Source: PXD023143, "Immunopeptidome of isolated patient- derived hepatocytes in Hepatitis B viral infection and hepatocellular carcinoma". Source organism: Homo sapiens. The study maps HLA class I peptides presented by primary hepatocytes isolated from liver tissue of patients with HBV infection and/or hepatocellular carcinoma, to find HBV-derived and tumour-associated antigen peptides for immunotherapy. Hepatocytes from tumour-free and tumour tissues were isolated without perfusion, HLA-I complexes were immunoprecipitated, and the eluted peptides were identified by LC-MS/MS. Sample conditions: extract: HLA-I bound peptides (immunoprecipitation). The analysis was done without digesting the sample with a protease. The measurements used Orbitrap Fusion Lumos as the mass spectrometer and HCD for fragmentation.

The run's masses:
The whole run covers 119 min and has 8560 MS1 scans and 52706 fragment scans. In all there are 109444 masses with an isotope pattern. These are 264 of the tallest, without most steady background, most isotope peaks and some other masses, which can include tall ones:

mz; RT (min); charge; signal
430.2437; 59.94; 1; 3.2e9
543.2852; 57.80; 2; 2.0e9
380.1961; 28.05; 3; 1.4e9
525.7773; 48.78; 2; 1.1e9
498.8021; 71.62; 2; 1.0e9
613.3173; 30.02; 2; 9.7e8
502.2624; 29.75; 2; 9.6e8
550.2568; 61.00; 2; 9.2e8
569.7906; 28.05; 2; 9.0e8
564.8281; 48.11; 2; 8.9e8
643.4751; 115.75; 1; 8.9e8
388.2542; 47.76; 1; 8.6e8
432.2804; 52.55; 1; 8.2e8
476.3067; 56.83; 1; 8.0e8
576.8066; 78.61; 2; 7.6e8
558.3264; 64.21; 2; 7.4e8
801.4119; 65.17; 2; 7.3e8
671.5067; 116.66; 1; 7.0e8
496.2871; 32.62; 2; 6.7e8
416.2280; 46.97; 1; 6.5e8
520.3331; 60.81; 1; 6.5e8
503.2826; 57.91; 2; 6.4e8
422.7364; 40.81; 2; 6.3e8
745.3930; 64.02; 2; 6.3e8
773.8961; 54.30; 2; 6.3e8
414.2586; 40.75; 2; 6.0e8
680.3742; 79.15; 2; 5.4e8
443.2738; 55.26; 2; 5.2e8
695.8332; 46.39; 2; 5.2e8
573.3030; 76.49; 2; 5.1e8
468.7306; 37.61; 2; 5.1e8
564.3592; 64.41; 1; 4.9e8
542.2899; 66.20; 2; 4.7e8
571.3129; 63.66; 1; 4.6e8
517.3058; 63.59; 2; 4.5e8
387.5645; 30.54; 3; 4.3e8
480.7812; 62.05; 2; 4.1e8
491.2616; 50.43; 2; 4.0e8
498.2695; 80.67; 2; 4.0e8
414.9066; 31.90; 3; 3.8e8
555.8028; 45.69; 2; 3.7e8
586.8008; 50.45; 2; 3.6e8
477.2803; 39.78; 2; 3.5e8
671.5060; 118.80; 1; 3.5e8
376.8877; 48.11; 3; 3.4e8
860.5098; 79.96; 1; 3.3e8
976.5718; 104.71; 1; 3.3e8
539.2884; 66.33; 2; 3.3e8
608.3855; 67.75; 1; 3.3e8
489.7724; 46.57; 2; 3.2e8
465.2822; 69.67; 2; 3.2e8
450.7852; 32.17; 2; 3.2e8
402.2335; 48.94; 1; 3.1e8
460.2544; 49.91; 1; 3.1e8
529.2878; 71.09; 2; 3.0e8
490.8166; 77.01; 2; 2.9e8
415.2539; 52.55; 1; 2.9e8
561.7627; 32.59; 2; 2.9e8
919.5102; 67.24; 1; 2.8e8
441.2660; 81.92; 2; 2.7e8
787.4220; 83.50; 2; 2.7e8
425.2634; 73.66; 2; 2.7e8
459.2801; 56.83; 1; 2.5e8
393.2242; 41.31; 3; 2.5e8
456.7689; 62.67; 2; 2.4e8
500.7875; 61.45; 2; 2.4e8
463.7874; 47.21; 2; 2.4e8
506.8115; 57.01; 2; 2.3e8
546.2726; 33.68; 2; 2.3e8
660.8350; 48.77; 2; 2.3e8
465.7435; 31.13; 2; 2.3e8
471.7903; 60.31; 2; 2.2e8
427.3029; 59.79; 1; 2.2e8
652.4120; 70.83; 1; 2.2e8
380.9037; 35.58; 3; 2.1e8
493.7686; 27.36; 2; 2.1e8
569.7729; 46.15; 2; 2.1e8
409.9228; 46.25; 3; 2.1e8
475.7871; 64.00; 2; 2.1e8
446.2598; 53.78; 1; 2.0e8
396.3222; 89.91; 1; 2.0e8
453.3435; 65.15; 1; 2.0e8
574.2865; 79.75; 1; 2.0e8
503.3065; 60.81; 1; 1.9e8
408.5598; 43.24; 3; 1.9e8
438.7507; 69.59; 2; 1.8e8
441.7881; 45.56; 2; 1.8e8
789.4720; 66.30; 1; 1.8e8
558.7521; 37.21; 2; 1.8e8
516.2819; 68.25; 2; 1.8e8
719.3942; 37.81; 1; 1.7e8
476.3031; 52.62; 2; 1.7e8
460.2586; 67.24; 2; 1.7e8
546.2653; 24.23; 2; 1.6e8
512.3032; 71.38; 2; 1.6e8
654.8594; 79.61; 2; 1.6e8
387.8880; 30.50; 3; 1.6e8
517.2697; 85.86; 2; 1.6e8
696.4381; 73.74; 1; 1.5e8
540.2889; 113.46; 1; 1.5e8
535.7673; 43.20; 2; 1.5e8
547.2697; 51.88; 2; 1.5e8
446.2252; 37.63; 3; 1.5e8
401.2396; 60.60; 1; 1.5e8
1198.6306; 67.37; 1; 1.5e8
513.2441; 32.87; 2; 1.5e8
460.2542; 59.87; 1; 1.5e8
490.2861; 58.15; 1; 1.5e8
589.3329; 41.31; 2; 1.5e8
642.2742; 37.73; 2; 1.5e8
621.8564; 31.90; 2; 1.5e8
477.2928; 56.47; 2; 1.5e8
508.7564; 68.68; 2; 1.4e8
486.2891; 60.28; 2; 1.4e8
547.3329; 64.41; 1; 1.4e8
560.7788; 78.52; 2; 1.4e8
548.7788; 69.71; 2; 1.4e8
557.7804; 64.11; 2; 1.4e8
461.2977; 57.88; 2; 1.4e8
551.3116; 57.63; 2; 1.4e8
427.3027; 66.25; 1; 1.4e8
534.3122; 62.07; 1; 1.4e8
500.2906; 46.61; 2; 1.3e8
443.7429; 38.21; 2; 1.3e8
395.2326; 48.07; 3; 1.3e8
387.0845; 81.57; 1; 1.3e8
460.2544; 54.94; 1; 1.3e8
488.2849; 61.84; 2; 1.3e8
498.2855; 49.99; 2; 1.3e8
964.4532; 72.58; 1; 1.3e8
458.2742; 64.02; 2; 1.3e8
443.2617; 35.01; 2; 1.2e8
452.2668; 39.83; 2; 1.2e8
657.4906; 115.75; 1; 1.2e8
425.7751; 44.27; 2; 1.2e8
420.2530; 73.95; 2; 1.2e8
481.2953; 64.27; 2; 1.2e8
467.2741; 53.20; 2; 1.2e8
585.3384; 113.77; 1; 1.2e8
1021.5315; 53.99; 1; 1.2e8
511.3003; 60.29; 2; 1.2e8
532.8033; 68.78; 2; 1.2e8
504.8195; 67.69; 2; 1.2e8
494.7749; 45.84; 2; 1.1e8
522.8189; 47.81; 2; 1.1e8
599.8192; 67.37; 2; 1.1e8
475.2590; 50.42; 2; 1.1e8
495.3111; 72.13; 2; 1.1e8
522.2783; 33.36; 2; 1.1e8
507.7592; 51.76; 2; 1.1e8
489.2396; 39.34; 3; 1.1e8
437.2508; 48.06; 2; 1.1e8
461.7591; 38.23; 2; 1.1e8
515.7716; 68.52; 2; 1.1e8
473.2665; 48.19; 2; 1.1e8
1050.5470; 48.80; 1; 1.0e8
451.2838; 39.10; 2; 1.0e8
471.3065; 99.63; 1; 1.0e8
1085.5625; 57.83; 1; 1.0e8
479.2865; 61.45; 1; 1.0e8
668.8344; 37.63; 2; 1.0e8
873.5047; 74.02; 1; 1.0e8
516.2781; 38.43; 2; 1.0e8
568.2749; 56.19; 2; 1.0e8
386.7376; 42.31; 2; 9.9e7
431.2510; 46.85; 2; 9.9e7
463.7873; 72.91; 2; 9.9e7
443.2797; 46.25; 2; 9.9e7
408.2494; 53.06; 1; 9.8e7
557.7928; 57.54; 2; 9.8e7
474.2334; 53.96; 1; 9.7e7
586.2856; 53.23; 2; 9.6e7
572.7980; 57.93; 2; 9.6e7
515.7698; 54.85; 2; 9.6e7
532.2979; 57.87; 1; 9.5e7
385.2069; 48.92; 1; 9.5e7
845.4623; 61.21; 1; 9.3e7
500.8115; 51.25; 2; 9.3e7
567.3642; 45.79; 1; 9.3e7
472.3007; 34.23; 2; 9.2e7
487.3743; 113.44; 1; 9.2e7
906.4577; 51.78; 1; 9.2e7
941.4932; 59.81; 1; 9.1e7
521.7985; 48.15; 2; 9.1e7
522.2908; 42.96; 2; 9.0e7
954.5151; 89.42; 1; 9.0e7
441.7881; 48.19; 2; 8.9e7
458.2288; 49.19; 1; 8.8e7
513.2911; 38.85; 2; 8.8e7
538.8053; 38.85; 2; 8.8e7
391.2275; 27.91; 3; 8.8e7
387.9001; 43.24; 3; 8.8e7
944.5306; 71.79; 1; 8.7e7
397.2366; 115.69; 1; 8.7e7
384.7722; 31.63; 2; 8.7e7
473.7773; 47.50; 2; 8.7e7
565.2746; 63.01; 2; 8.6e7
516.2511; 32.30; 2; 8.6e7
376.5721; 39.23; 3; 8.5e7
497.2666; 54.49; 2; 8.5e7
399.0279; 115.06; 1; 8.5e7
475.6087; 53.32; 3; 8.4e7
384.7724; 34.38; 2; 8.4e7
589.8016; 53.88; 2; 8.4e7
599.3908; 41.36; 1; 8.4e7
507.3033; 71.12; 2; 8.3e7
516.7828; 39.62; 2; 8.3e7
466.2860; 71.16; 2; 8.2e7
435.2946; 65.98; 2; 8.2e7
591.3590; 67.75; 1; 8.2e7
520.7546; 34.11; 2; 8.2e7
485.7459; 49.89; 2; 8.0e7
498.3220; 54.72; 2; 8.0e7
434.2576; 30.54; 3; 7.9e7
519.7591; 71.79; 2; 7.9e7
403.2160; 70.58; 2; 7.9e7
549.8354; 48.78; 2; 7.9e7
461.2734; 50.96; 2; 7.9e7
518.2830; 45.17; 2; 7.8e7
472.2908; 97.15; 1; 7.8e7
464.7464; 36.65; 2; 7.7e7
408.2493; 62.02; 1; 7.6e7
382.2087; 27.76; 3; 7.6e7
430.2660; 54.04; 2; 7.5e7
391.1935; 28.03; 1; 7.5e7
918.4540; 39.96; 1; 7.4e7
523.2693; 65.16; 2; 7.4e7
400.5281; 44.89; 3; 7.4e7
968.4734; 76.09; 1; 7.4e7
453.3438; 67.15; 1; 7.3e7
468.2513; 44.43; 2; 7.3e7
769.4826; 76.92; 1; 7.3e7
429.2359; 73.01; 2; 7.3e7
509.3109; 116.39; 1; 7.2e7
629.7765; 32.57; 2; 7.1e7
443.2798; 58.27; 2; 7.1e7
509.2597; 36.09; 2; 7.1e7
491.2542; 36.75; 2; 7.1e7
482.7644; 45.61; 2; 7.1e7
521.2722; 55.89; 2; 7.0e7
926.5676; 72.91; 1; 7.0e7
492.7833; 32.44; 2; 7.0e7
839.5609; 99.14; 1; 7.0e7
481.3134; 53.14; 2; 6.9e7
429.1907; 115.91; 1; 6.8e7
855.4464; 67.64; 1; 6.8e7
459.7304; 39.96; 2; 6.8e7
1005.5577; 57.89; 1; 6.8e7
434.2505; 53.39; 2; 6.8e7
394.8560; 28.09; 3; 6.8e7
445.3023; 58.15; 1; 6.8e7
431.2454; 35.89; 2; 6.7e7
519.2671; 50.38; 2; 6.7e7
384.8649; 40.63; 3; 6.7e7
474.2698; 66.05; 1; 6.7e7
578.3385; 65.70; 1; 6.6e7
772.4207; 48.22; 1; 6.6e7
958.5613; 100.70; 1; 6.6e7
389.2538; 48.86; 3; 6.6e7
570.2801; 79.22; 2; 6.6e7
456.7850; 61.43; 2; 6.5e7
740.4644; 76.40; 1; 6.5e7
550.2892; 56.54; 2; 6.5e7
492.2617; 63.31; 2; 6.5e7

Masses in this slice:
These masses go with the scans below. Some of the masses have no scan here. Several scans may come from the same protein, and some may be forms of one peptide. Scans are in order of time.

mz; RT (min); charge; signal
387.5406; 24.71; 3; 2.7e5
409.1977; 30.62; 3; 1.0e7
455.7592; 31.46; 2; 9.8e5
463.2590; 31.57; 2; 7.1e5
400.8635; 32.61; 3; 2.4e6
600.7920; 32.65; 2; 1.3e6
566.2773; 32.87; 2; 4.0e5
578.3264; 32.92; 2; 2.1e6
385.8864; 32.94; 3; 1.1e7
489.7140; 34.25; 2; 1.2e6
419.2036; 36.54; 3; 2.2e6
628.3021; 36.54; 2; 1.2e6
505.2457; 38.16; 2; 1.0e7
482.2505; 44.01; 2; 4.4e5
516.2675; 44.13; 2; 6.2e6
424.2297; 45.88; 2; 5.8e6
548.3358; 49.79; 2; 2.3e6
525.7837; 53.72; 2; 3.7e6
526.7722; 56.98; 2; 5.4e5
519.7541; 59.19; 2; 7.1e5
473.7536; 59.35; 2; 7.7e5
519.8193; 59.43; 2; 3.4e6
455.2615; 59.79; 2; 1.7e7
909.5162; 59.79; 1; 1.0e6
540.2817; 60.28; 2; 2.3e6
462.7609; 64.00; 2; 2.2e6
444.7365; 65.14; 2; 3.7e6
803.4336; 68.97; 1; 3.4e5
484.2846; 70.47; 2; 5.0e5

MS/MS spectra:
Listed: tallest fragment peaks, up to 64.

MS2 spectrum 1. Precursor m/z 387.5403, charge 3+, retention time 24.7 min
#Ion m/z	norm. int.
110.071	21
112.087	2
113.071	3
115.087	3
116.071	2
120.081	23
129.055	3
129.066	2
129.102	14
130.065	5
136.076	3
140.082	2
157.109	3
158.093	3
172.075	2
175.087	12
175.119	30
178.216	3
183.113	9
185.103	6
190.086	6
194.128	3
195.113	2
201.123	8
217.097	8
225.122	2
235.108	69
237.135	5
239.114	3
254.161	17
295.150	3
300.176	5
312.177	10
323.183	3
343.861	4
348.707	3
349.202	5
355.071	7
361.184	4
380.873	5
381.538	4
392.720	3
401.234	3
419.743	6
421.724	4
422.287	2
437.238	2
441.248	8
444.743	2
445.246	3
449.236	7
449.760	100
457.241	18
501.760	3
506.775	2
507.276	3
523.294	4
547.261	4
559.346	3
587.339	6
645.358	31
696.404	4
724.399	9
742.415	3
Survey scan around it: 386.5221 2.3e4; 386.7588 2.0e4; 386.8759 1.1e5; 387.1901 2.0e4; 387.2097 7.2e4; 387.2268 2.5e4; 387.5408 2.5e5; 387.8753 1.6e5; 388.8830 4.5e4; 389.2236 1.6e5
Sequence: DFPRPVHHR 99%
Fragment matches: 110.071 = immonium H, 112.087 = immonium R-NH3, 120.081 = immonium F, 157.109 = y1-H2O, 158.093 = y1-NH3, 175.119 = y1, 225.122 = y3(2+), 235.108 = a2, 237.135 = internal VH, 254.161 = internal PR, 295.150 = y2-NH3, 300.176 = y7(3+), 312.177 = y2, 323.183 = y5(2+), 381.538 = parent-H2O(3+), 392.720 = y6-NH3(2+), 401.234 = y6(2+), 441.248 = y7-NH3(2+), 449.236 = y3, 449.760 = y7(2+), 523.294 = y8(2+), 587.339 = internal PRPVH, 645.358 = y5, 724.399 = internal PRPVHH

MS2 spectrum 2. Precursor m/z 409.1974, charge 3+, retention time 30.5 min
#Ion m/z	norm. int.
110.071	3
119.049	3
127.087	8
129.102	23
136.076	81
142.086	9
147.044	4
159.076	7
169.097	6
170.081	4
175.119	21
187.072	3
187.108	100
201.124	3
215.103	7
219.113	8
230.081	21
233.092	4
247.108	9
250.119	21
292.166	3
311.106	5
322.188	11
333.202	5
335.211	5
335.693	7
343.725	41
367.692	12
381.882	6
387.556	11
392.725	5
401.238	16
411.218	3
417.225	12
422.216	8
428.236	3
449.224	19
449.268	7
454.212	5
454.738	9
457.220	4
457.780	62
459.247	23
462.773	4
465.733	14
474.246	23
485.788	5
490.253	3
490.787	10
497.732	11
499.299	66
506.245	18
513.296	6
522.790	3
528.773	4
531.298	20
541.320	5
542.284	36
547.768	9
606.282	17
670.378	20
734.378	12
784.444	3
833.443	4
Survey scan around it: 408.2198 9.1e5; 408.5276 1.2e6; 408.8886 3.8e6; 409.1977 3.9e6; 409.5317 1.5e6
Sequence: DVNYKM(ox)HFR 99%
Fragment matches: 110.071 = immonium H, 136.076 = immonium Y, 175.119 = y1, 187.108 = a2, 215.103 = b2, 322.188 = y2, 335.693 = y5-CH4SO(2+), 367.692 = y5(2+), 417.225 = y6-CH4SO(2+), 449.224 = y6(2+), 459.247 = y3, 474.246 = y7-CH4SO(2+), 497.732 = y7-NH3(2+), 506.245 = y7(2+), 542.284 = y4-CH4SO, 606.282 = y4, 670.378 = y5-CH4SO, 734.378 = y5, 833.443 = y6-CH4SO

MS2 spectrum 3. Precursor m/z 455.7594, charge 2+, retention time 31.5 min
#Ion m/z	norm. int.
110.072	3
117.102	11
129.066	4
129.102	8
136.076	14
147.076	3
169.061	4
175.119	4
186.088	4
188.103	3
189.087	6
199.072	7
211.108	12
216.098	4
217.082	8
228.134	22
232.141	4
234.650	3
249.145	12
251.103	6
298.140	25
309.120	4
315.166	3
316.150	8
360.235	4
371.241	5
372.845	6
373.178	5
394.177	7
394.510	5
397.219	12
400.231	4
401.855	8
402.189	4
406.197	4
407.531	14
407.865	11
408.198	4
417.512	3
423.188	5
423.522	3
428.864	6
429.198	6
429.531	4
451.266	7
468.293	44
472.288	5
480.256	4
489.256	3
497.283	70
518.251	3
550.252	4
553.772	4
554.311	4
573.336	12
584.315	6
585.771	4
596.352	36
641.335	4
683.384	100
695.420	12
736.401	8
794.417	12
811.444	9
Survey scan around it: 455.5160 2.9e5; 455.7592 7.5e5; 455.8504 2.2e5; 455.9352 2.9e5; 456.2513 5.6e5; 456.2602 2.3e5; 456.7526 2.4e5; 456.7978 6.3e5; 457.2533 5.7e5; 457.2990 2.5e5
Sequence: VQSQPPRV 98%
Fragment matches: 188.103 = internal QS-CO, 211.108 = b2-NH3, 216.098 = internal QS, 228.134 = b2, 234.650 = y4(2+), 298.140 = b3-NH3, 315.166 = b3, 371.241 = y3, 397.219 = b7(2+), 451.266 = y4-NH3, 468.293 = y4, 596.352 = y5, 683.384 = y6, 794.417 = y7-NH3, 811.444 = y7

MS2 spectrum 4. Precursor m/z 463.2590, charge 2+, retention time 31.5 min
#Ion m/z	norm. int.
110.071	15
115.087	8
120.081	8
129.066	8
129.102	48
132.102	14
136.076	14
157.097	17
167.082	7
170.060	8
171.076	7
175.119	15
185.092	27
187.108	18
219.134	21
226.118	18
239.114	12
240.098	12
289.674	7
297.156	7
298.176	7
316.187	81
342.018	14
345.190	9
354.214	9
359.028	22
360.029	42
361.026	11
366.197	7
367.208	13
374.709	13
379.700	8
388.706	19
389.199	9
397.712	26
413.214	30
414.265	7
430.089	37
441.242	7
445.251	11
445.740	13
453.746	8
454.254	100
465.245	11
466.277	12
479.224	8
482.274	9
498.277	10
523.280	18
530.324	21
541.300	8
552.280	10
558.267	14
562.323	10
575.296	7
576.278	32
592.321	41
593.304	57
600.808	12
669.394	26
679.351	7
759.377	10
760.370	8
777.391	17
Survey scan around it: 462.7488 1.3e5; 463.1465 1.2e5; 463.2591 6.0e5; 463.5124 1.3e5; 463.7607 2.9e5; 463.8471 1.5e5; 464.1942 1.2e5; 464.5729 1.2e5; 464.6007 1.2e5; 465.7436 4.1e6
Sequence: QQKPQPSI 99%
Fragment matches: 132.102 = y1, 157.097 = internal PS-CO, 167.082 = internal PS-H2O, 185.092 = internal PS, 219.134 = y2, 226.118 = internal PQ, 239.114 = b2-H2O, 240.098 = b2-NH3, 297.156 = b5-NH3(2+), 298.176 = y3-H2O, 316.187 = y3, 345.190 = b6-H2O(2+), 354.214 = internal QKP, 367.208 = b3-H2O, 388.706 = b7-H2O(2+), 389.199 = b7-NH3(2+), 397.712 = b7(2+), 454.254 = parent-H2O(2+), 465.245 = b4-NH3, 482.274 = b4, 541.300 = y5, 592.321 = b5-H2O, 593.304 = b5-NH3, 669.394 = y6, 777.391 = b7-NH3

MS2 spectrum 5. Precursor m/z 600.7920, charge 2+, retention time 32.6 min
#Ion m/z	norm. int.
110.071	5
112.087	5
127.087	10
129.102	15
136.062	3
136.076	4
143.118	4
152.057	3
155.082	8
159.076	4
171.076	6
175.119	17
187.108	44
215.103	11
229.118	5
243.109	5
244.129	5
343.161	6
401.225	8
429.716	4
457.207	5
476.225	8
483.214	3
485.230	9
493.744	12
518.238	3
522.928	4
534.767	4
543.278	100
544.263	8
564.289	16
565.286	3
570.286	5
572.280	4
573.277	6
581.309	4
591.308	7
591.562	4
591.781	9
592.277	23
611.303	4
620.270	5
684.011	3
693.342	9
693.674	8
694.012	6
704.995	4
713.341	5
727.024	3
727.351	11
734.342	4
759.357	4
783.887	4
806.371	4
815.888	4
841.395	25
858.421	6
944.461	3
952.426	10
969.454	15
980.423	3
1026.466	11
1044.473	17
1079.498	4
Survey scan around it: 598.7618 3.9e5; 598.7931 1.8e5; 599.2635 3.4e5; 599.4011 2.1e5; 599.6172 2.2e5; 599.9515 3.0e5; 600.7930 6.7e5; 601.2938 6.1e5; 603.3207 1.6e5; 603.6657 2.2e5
Sequence: DVQNYYSRR 99%
Fragment matches: 112.087 = immonium R-NH3, 136.076 = immonium Y, 175.119 = y1, 187.108 = a2, 215.103 = b2, 243.109 = internal QN, 343.161 = b3, 401.225 = y3-NH3, 429.716 = y6(2+), 457.207 = b4, 485.230 = y7-NH3(2+), 493.744 = y7(2+), 534.767 = y8-NH3(2+), 543.278 = y8(2+), 564.289 = y4-NH3, 591.781 = parent-H2O(2+), 592.277 = parent-NH3(2+), 620.270 = b5, 727.351 = y5-NH3, 841.395 = y6-NH3, 858.421 = y6, 969.454 = y7-NH3, 1026.466 = b8

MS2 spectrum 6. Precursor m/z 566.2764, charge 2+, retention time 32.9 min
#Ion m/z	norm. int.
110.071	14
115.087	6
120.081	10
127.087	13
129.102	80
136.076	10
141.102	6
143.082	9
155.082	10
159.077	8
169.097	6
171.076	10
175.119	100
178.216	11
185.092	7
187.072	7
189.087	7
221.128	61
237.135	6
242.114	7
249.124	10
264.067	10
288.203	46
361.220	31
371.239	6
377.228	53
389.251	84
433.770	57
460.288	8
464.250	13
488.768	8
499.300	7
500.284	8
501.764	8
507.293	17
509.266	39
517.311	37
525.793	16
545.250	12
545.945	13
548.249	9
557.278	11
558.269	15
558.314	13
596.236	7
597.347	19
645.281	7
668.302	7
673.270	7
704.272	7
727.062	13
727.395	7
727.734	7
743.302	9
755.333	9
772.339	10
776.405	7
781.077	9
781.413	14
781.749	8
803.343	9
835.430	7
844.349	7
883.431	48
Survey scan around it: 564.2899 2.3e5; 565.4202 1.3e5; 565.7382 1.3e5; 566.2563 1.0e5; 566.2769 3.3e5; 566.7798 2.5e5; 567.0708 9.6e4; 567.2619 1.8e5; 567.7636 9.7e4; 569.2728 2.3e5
Sequence: unknown

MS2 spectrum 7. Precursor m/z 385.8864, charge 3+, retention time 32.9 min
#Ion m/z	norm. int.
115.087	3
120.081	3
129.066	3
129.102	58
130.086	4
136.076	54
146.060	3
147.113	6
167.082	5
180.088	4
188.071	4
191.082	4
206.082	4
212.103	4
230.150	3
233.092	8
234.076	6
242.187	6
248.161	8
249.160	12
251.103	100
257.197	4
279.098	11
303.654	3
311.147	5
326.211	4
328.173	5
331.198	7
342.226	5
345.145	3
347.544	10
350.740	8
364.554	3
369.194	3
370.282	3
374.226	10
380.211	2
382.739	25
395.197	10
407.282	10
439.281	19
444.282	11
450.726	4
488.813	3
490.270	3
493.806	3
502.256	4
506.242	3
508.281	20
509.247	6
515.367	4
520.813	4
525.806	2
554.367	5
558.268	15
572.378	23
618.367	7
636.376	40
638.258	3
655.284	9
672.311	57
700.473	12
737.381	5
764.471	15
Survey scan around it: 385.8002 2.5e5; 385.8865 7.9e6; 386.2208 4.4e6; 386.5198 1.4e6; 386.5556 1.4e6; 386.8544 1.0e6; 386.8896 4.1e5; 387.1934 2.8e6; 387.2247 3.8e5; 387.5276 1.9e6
Sequence: DYIKKLM(ox)TK 99%
Fragment matches: 129.102 = y1-H2O, 130.086 = y1-NH3, 136.076 = immonium Y, 147.113 = y1, 230.150 = y2-H2O, 242.187 = internal IK, 248.161 = y2, 251.103 = a2, 257.197 = internal KK, 279.098 = b2, 331.198 = y3-CH4SO, 347.544 = y8(3+), 350.740 = y6-CH4SO(2+), 364.554 = parent-CH4SO(3+), 370.282 = internal IKK, 374.226 = y6-NH3(2+), 380.211 = parent-NH3(3+), 382.739 = y6(2+), 395.197 = y3, 407.282 = y7-CH4SO(2+), 439.281 = y7(2+), 444.282 = y4-CH4SO, 488.813 = y8-CH4SO(2+), 490.270 = y4-H2O, 508.281 = y4, 520.813 = y8(2+), 572.378 = y5-CH4SO, 618.367 = y5-H2O, 636.376 = y5, 700.473 = y6-CH4SO, 764.471 = y6

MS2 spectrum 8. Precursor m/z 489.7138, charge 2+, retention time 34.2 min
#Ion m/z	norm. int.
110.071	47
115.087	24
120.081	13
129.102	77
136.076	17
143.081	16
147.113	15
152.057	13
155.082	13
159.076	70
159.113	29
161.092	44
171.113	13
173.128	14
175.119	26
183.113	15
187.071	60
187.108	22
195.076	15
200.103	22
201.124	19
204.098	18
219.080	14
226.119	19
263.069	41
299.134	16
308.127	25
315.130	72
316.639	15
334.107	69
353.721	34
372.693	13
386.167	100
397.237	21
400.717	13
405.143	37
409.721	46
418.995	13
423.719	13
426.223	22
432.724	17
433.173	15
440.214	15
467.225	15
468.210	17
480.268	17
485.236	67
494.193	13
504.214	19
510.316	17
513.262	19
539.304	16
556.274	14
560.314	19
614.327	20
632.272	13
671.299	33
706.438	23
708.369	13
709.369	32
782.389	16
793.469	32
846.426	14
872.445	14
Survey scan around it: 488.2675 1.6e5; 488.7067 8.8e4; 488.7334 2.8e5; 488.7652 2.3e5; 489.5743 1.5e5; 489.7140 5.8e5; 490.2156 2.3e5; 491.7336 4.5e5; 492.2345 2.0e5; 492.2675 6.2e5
Sequence: DAQAVADM(ox)AA 99%
Fragment matches: 143.081 = y2-H2O, 159.076 = a2, 161.092 = y2, 187.071 = b2, 308.127 = y3, 315.130 = b3, 334.107 = internal ADM(ox), 386.167 = b4, 405.143 = y4-H2O, 433.173 = internal VADM(ox), 467.225 = b5-H2O, 468.210 = b5-NH3, 485.236 = b5, 494.193 = y5, 556.274 = b6, 671.299 = b7

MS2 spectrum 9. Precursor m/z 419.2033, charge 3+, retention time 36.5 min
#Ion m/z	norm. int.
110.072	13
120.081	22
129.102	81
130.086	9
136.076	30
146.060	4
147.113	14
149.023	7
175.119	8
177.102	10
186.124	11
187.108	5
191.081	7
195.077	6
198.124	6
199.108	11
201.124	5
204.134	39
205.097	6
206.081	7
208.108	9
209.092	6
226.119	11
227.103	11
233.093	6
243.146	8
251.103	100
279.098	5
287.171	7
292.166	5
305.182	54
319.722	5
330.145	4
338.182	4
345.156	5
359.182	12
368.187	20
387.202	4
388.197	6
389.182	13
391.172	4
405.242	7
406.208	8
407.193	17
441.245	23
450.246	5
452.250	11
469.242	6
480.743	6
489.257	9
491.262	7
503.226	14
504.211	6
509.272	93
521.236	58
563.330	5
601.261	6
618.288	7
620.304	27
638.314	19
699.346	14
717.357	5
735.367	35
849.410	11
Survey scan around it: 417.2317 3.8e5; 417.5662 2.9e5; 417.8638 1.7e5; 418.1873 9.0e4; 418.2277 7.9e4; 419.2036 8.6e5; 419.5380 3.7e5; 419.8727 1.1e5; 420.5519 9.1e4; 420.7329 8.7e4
Sequence: DYKNPEGFTGK 99%
Fragment matches: 120.081 = immonium F, 129.102 = y1-H2O, 130.086 = y1-NH3, 136.076 = immonium Y, 147.113 = y1, 177.102 = internal GF-CO, 186.124 = y2-H2O, 187.108 = y2-NH3, 199.108 = internal PE-CO, 204.134 = y2, 205.097 = internal GF, 209.092 = internal PE-H2O, 227.103 = internal PE, 243.146 = internal KN, 251.103 = a2, 279.098 = b2, 287.171 = y3-H2O, 292.166 = internal YK, 305.182 = y3, 359.182 = y7-H2O(2+), 368.187 = y7(2+), 389.182 = b3-H2O, 406.208 = internal YKN, 407.193 = b3, 452.250 = y4, 469.242 = internal KNPE, 480.743 = y9-NH3(2+), 489.257 = y9(2+), 491.262 = y5-H2O, 503.226 = b4-H2O, 504.211 = b4-NH3, 509.272 = y5, 521.236 = b4, 601.261 = b5-NH3, 618.288 = b5, 620.304 = y6-H2O, 638.314 = y6, 717.357 = y7-H2O, 735.367 = y7, 849.410 = y8

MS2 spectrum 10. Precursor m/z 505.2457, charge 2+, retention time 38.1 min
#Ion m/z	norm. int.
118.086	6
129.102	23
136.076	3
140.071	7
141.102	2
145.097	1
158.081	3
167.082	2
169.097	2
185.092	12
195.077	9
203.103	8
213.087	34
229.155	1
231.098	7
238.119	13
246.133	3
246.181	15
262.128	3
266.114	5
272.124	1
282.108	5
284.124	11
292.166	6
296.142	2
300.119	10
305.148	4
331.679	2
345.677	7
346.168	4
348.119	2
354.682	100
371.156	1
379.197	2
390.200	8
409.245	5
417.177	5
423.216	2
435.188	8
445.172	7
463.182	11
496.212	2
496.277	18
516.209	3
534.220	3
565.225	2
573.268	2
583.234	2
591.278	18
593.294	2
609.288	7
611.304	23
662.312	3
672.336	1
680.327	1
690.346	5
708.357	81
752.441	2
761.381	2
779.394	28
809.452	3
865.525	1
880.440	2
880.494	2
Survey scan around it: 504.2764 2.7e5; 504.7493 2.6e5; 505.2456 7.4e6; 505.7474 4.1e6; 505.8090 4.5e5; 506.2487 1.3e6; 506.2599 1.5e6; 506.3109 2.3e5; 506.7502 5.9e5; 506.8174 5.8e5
Sequence: ETAPDSYKV 99%
Fragment matches: 118.086 = y1, 136.076 = immonium Y, 141.102 = internal AP-CO, 169.097 = internal AP, 203.103 = a2, 213.087 = b2-H2O, 229.155 = y2-NH3, 231.098 = b2, 246.181 = y2, 282.108 = internal PDS-H2O, 284.124 = b3-H2O, 292.166 = internal YK, 300.119 = internal PDS, 345.677 = y6-H2O(2+), 346.168 = y6-NH3(2+), 354.682 = y6(2+), 371.156 = internal APDS, 379.197 = internal SYK, 390.200 = y7(2+), 409.245 = y3, 463.182 = internal PDSY, 496.277 = y4, 583.234 = b6-H2O, 591.278 = internal PDSYK, 593.294 = y5-H2O, 611.304 = y5, 690.346 = y6-H2O, 708.357 = y6, 761.381 = y7-H2O, 779.394 = y7, 880.440 = y8

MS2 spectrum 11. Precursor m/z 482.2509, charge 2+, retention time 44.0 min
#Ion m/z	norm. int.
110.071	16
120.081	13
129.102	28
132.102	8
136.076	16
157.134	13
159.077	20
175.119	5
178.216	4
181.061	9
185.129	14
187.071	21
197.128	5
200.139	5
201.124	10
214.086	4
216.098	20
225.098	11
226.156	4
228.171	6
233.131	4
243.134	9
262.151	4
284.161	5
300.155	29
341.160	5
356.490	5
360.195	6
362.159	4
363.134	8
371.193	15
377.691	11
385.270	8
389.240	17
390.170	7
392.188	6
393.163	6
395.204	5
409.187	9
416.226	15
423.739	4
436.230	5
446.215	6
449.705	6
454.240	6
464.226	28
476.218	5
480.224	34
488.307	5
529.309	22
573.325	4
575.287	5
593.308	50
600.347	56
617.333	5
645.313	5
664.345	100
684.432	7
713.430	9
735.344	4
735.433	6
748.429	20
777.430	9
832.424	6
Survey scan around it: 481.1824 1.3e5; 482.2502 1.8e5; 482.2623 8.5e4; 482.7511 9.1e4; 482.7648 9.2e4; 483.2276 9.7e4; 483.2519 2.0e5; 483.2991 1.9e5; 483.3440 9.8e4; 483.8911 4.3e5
Sequence: DAIALAM(ox)SR 99%
Fragment matches: 159.077 = a2, 175.119 = y1, 187.071 = b2, 262.151 = y2, 300.155 = b3, 371.193 = b4, 409.187 = y3, 416.226 = y8-NH3(2+), 480.224 = y4, 529.309 = y5-CH4SO, 593.308 = y5, 600.347 = y6-CH4SO, 664.345 = y6, 713.430 = y7-CH4SO, 777.430 = y7

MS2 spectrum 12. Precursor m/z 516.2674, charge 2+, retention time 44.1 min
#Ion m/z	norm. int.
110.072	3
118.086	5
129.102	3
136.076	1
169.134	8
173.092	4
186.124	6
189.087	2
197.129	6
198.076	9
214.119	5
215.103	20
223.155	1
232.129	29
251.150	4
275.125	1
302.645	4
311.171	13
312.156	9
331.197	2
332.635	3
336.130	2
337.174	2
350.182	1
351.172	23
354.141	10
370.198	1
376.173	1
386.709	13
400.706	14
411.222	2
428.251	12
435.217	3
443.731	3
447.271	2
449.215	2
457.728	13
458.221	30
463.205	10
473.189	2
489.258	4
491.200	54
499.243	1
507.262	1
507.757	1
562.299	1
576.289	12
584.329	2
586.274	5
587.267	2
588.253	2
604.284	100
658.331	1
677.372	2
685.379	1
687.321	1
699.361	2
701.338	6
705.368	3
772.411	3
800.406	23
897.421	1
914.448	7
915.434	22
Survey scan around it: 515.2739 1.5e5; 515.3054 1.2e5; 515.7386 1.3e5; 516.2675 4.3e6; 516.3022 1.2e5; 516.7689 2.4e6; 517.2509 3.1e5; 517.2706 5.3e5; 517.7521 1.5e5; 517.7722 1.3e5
Sequence: DTHHIPVNV 99%
Fragment matches: 110.072 = immonium H, 118.086 = y1, 169.134 = internal PV-CO, 189.087 = a2, 197.129 = internal PV, 214.119 = y2-H2O, 215.103 = y2-NH3, 223.155 = internal HI-CO, 232.129 = y2, 251.150 = internal HI, 275.125 = internal HH, 302.645 = b5(2+), 311.171 = internal PVN, 331.197 = y3, 336.130 = b3-H2O, 351.172 = b6(2+), 354.141 = b3, 376.173 = internal THH, 400.706 = b7(2+), 411.222 = y4-NH3, 428.251 = y4, 447.271 = internal HIPV, 449.215 = b8-NH3(2+), 457.728 = b8(2+), 463.205 = a4, 473.189 = b4-H2O, 489.258 = internal THHI, 491.200 = b4, 507.262 = parent-H2O(2+), 507.757 = parent-NH3(2+), 576.289 = a5, 586.274 = b5-H2O, 604.284 = b5, 701.338 = b6, 772.411 = a7, 800.406 = b7, 897.421 = b8-NH3, 914.448 = b8

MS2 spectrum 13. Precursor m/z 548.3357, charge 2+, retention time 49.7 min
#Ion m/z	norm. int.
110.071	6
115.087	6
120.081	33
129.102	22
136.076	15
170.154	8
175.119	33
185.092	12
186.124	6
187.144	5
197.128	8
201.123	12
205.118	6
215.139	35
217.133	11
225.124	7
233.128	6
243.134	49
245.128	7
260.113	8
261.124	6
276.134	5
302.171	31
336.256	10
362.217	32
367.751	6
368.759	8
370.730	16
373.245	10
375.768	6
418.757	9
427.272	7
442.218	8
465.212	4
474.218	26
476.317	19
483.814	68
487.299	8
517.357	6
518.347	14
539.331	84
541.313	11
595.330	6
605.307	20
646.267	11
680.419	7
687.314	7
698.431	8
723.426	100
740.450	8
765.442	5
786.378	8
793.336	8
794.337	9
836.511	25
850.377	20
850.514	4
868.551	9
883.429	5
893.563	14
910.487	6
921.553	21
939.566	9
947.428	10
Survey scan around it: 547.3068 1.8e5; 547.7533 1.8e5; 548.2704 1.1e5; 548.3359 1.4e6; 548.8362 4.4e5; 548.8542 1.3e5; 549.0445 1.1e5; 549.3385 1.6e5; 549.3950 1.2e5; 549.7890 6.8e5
Sequence: ELLPRLQAR 99%
Fragment matches: 175.119 = y1, 215.139 = a2, 225.124 = b2-H2O, 243.134 = b2, 362.217 = y6-NH3(2+), 370.730 = y6(2+), 418.757 = y7-NH3(2+), 427.272 = y7(2+), 483.814 = y8(2+), 487.299 = y4, 539.331 = parent-H2O(2+), 723.426 = y6-NH3, 740.450 = y6, 836.511 = y7-NH3, 850.514 = b7, 893.563 = a8, 921.553 = b8
Probably mixed in: FPYM(ox)THPSV [z=2] - 205.118 = y2, 245.128 = b2, 302.171 = y3, 687.314 = y6, 793.336 = b6, 850.377 = y7, 947.428 = y8

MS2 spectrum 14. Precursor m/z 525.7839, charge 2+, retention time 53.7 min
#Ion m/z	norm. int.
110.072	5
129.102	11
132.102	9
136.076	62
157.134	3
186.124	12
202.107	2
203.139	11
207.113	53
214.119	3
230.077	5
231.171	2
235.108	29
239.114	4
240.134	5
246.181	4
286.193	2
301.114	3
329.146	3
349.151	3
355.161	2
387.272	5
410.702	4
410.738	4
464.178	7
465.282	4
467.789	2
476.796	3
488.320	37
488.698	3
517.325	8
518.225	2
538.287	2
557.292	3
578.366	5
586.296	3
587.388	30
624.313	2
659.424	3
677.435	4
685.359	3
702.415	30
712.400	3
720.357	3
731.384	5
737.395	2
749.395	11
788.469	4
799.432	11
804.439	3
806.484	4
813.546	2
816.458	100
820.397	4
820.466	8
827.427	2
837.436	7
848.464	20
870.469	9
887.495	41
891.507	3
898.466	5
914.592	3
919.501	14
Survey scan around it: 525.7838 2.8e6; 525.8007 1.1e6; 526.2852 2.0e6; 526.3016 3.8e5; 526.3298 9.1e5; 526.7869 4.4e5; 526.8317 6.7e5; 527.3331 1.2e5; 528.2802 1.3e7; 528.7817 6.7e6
Sequence: YANDVTRVL 99%
Fragment matches: 132.102 = y1, 136.076 = immonium Y, 207.113 = a2, 230.077 = internal ND, 231.171 = y2, 235.108 = b2, 301.114 = internal AND, 329.146 = internal NDV, 349.151 = b3, 387.272 = y3, 410.702 = b7(2+), 464.178 = b4, 488.320 = y4, 587.388 = y5, 702.415 = y6, 799.432 = y7-NH3, 816.458 = y7, 820.397 = b7, 870.469 = y8-NH3, 887.495 = y8

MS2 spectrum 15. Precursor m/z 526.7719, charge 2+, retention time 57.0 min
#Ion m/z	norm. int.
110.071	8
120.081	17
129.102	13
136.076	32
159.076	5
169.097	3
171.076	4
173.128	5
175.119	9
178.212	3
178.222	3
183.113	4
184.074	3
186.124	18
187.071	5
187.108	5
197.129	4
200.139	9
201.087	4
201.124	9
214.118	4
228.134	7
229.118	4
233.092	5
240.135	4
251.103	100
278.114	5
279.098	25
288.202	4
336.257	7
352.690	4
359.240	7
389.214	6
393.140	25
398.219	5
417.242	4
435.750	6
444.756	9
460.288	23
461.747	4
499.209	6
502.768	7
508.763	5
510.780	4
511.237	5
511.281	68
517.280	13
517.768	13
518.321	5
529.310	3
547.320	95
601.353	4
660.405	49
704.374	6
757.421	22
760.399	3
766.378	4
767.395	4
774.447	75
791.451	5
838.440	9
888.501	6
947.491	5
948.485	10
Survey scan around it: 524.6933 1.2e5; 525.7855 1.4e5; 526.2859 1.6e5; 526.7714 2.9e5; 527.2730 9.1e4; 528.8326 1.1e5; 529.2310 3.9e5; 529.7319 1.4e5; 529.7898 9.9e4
Sequence: DYNLSTALR 99%
Fragment matches: 136.076 = immonium Y, 173.128 = internal LS-CO, 175.119 = y1, 183.113 = internal LS-H2O, 200.139 = internal NL-CO, 201.124 = internal LS, 228.134 = internal NL, 251.103 = a2, 278.114 = internal YN, 279.098 = b2, 288.202 = y2, 359.240 = y3, 393.140 = b3, 460.288 = y4, 517.768 = parent-H2O(2+), 529.310 = y5-H2O, 547.320 = y5, 660.405 = y6, 757.421 = y7-NH3, 774.447 = y7

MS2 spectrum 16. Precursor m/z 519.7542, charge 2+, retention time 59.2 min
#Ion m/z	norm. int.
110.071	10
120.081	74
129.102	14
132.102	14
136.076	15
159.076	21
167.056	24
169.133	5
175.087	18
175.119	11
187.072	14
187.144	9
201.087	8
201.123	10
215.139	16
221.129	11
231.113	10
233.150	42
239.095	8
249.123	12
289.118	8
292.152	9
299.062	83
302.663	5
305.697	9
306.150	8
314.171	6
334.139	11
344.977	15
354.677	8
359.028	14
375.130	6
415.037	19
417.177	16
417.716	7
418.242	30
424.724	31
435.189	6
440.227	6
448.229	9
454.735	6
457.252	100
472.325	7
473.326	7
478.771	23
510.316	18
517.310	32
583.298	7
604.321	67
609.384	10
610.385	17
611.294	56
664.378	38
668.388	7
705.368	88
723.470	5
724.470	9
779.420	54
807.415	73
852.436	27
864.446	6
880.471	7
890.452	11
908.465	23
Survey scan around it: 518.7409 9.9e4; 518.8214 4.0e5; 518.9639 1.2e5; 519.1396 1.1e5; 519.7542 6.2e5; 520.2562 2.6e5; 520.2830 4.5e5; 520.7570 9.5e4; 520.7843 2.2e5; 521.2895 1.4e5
Sequence: DAFTFPGQR 99%
Fragment matches: 120.081 = immonium F, 159.076 = a2, 175.119 = y1, 187.072 = b2, 302.663 = y5(2+), 334.139 = b3, 417.177 = b4-H2O, 417.716 = y7-H2O(2+), 435.189 = b4, 440.227 = y4-NH3, 457.252 = y4, 604.321 = y5, 705.368 = y6, 852.436 = y7
Probably mixed in: RQYYPVTI [z=2] - 132.102 = y1, 233.150 = y2, 448.229 = b3, 611.294 = b4, 807.415 = b6, 908.465 = b7

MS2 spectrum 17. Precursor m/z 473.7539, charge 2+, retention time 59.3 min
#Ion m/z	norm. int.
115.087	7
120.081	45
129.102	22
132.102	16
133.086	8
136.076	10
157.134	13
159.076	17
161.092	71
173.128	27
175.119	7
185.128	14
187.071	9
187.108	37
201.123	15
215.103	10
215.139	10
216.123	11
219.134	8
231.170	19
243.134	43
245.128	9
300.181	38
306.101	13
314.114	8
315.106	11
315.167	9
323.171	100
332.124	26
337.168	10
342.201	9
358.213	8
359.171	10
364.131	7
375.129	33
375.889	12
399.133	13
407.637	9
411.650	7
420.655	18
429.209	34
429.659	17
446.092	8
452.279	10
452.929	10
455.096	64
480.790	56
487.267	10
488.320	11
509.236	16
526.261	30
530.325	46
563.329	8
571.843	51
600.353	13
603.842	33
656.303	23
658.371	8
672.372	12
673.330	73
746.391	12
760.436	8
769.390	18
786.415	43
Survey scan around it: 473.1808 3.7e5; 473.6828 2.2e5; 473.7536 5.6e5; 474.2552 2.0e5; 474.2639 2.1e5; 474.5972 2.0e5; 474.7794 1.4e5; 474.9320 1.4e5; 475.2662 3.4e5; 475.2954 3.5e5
Sequence: DAKNPFLAA 99%
Fragment matches: 120.081 = immonium F, 159.076 = a2, 161.092 = y2, 187.071 = b2, 315.167 = b3, 337.168 = b6(2+), 358.213 = internal PFL, 359.171 = internal NPF, 429.209 = b4, 487.267 = internal KNPF, 509.236 = b5-NH3, 526.261 = b5, 656.303 = b6-NH3, 673.330 = b6, 760.436 = y7, 769.390 = b7-NH3, 786.415 = b7

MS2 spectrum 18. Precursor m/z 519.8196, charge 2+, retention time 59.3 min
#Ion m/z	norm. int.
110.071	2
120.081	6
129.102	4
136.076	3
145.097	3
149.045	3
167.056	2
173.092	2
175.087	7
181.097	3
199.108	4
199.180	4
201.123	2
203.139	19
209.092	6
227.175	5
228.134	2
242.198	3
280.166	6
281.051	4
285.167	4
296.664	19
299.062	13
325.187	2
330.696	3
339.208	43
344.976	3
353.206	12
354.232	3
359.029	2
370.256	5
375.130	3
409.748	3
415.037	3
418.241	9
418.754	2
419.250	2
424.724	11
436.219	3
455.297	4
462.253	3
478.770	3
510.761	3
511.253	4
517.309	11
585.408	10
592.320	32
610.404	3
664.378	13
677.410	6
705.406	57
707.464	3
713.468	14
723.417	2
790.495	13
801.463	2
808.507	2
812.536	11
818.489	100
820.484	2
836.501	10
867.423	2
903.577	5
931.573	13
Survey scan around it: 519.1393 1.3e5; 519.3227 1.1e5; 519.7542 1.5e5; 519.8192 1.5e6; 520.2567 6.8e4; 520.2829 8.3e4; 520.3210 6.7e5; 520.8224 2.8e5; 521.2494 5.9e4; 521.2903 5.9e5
Sequence: EPVQRILIA 99%
Fragment matches: 199.108 = a2, 199.180 = internal IL-CO, 203.139 = y2, 209.092 = b2-H2O, 227.175 = internal IL, 228.134 = internal VQ, 285.167 = internal QR, 296.664 = b5-H2O(2+), 325.187 = internal PVQ, 353.206 = b6-H2O(2+), 409.748 = b7-H2O(2+), 418.754 = b7(2+), 436.219 = b4-H2O, 455.297 = y8(2+), 585.408 = y5, 592.320 = b5-H2O, 705.406 = b6-H2O, 713.468 = y6, 723.417 = b6, 808.507 = a7, 812.536 = y7, 818.489 = b7-H2O, 836.501 = b7, 931.573 = b8-H2O

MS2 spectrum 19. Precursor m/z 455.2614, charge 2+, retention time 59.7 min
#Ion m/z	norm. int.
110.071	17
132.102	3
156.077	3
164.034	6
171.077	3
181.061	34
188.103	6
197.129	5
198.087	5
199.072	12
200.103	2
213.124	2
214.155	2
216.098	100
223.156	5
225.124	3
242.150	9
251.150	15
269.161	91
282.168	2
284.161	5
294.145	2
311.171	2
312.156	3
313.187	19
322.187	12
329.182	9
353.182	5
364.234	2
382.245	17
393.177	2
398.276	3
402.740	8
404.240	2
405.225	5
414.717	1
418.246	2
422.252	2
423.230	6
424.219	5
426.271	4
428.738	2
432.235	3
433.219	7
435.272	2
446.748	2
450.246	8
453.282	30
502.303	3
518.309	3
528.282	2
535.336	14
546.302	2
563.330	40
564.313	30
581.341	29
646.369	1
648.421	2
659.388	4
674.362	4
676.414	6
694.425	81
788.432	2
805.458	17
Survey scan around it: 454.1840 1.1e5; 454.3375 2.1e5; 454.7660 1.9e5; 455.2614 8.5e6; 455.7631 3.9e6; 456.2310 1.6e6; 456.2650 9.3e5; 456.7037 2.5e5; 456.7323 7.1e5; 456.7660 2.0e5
Sequence: SQLQALHI 99%
Fragment matches: 110.071 = immonium H, 132.102 = y1, 188.103 = a2, 198.087 = b2-H2O, 199.072 = b2-NH3, 200.103 = internal QA, 214.155 = internal QL-CO, 216.098 = b2, 242.150 = internal QL, 251.150 = y2-H2O, 269.161 = y2, 311.171 = b3-H2O, 312.156 = b3-NH3, 313.187 = internal LQA, 322.187 = internal ALH, 329.182 = b3, 364.234 = y3-H2O, 382.245 = y3, 426.271 = internal LQAL, 435.272 = y4-H2O, 446.748 = parent-NH3(2+), 450.246 = internal QALH, 453.282 = y4, 528.282 = b5, 564.313 = y5-NH3, 581.341 = y5, 694.425 = y6, 805.458 = y7-NH3

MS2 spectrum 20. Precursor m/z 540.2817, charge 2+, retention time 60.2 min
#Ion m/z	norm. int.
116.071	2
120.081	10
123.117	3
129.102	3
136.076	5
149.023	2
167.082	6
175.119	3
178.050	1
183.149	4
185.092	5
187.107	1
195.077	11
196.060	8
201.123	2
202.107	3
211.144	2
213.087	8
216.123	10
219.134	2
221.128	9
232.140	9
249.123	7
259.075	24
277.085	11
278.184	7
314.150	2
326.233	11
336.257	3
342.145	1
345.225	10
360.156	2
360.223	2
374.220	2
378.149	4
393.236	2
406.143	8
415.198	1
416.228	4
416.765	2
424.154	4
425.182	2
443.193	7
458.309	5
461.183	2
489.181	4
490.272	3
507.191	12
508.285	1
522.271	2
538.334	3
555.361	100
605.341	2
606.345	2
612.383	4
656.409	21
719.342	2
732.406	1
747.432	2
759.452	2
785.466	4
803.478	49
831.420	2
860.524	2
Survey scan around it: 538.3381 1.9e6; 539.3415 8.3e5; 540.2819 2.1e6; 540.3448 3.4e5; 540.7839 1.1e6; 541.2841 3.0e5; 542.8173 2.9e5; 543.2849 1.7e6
Sequence: EM(ox)FTPILGR 99%
Fragment matches: 120.081 = immonium F, 175.119 = y1, 183.149 = internal PI-CO, 211.144 = internal PI, 213.087 = b2-CH4SO, 221.128 = internal FT-CO, 232.140 = y2, 249.123 = internal FT, 259.075 = b2-H2O, 277.085 = b2, 278.184 = y5(2+), 345.225 = y3, 360.156 = b3-CH4SO, 393.236 = y7-H2O(2+), 406.143 = b3-H2O, 424.154 = b3, 458.309 = y4, 507.191 = b4-H2O, 508.285 = parent-CH4SO(2+), 538.334 = y5-NH3, 555.361 = y5, 656.409 = y6, 785.466 = y7-H2O, 803.478 = y7

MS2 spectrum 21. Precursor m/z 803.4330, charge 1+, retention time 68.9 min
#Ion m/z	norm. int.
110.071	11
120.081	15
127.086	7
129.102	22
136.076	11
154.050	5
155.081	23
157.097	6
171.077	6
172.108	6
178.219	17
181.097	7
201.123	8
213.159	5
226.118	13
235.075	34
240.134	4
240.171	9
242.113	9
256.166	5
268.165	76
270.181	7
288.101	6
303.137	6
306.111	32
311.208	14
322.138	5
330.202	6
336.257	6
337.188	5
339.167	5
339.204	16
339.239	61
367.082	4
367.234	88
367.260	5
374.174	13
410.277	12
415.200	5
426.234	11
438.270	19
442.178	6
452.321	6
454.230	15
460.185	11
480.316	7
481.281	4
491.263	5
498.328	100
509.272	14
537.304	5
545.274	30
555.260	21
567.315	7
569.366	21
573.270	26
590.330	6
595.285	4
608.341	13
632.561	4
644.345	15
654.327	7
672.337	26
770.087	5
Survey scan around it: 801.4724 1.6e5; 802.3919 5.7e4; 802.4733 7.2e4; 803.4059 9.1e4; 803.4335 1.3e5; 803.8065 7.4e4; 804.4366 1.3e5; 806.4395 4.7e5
Sequence: SM(ox)APGLVI 95%
Fragment matches: 171.077 = b2-CH4SO, 213.159 = y2-H2O, 226.118 = internal APG, 235.075 = b2, 242.113 = b3-CH4SO, 268.165 = internal PGL, 270.181 = internal GLV, 306.111 = b3, 339.167 = b4-CH4SO, 339.204 = internal APGL, 367.234 = internal PGLV, 442.178 = b5-H2O, 460.185 = b5, 498.328 = y5, 509.272 = b6-CH4SO, 545.274 = a6, 555.260 = b6-H2O, 569.366 = y6, 573.270 = b6, 608.341 = b7-CH4SO, 644.345 = a7, 654.327 = b7-H2O, 672.337 = b7

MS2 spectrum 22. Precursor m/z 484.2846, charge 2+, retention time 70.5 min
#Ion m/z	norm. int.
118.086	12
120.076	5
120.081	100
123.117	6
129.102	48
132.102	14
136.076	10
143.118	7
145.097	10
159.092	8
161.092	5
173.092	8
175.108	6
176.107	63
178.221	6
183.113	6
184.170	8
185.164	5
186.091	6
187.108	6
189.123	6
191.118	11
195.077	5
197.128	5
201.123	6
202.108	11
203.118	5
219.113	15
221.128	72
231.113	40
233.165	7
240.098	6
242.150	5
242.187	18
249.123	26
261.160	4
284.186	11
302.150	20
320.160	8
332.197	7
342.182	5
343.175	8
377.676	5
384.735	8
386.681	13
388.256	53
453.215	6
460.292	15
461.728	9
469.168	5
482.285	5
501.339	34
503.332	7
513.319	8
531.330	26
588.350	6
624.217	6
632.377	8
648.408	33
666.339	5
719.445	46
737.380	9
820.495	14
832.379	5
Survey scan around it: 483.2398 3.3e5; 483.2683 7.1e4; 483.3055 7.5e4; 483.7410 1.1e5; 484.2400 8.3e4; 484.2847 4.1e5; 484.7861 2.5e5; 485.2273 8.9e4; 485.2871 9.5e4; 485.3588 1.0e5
Sequence: FTAFIKAGL 99%
Fragment matches: 120.081 = immonium F, 132.102 = y1, 145.097 = internal TA-CO, 173.092 = internal TA, 189.123 = y2, 191.118 = internal AF-CO, 219.113 = internal AF, 221.128 = a2, 231.113 = b2-H2O, 233.165 = internal FI-CO, 242.150 = y3-H2O, 242.187 = internal IK, 249.123 = b2, 261.160 = internal FI, 302.150 = b3-H2O, 320.160 = b3, 332.197 = internal AFI, 388.256 = y4, 460.292 = internal AFIK, 501.339 = y5, 648.408 = y6, 719.445 = y7, 820.495 = y8

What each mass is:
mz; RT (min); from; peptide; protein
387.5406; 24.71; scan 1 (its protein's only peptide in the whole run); DFPRPVHHR; MTHFSD (rests on one peptide)
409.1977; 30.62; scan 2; DVNYKM(ox)HFR; PTDSS1
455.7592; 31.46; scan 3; VQSQPPRV; G3BP2
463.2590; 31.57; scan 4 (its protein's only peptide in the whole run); QQKPQPSI; SCAF8 (rests on one peptide)
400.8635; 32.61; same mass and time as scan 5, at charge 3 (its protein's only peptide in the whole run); DVQNYYSRR; SCAF11 (rests on one peptide)
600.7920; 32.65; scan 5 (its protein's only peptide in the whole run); DVQNYYSRR; SCAF11 (rests on one peptide)
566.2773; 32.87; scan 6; unassigned; -
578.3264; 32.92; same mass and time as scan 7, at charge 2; DYIKKLM(ox)TK; POR
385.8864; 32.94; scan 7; DYIKKLM(ox)TK; POR
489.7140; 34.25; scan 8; DAQAVADM(ox)AA; PSMB9
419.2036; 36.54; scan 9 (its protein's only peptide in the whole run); DYKNPEGFTGK; FMO5 (rests on one peptide)
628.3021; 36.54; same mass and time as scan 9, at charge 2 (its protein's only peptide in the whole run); DYKNPEGFTGK; FMO5 (rests on one peptide)
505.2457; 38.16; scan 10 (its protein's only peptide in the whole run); ETAPDSYKV; MAP7 (rests on one peptide)
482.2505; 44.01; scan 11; DAIALAM(ox)SR; PSMB9
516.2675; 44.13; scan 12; DTHHIPVNV; ADGRA3
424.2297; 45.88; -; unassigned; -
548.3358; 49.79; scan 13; ELLPRLQAR; POR
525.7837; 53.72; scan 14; YANDVTRVL; ADGRA3
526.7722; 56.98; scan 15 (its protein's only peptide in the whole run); DYNLSTALR; AGMO (rests on one peptide)
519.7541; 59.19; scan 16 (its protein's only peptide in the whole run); DAFTFPGQR; FRMD4B (rests on one peptide)
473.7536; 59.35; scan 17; DAKNPFLAA; POR
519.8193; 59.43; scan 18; EPVQRILIA; G3BP2
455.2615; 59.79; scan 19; SQLQALHI; ROCK2
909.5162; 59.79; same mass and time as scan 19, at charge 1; SQLQALHI; ROCK2
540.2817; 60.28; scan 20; EM(ox)FTPILGR; ERMP1
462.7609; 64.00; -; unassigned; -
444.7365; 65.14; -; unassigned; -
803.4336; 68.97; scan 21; SM(ox)APGLVI; ERLIN2
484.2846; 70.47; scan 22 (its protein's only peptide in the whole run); FTAFIKAGL; ADARB1 (rests on one peptide)

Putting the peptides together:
- Scans 3 and 18: 2 peptides of Ras GTPase-activating protein-binding protein 2 (G3BP2, Q9UN86). These scans cover residues 284-291 and 383-391 of its 482 residues.
- Scans 7, 13 and 17: 3 peptides of NADPH--cytochrome P450 reductase (POR, P16435). These scans cover residues 277-285, 446-454 and 660-668 of its 677 residues.
- Scans 8 and 11: 2 peptides of Proteasome subunit beta type-9 (PSMB9, P28065). These scans cover residues 71-80 and 177-185 of its 219 residues.
- Scans 12 and 14: 2 peptides of Adhesion G protein-coupled receptor A3 (ADGRA3, Q8IWK6). These scans cover residues 416-424 and 680-688 of its 1321 residues.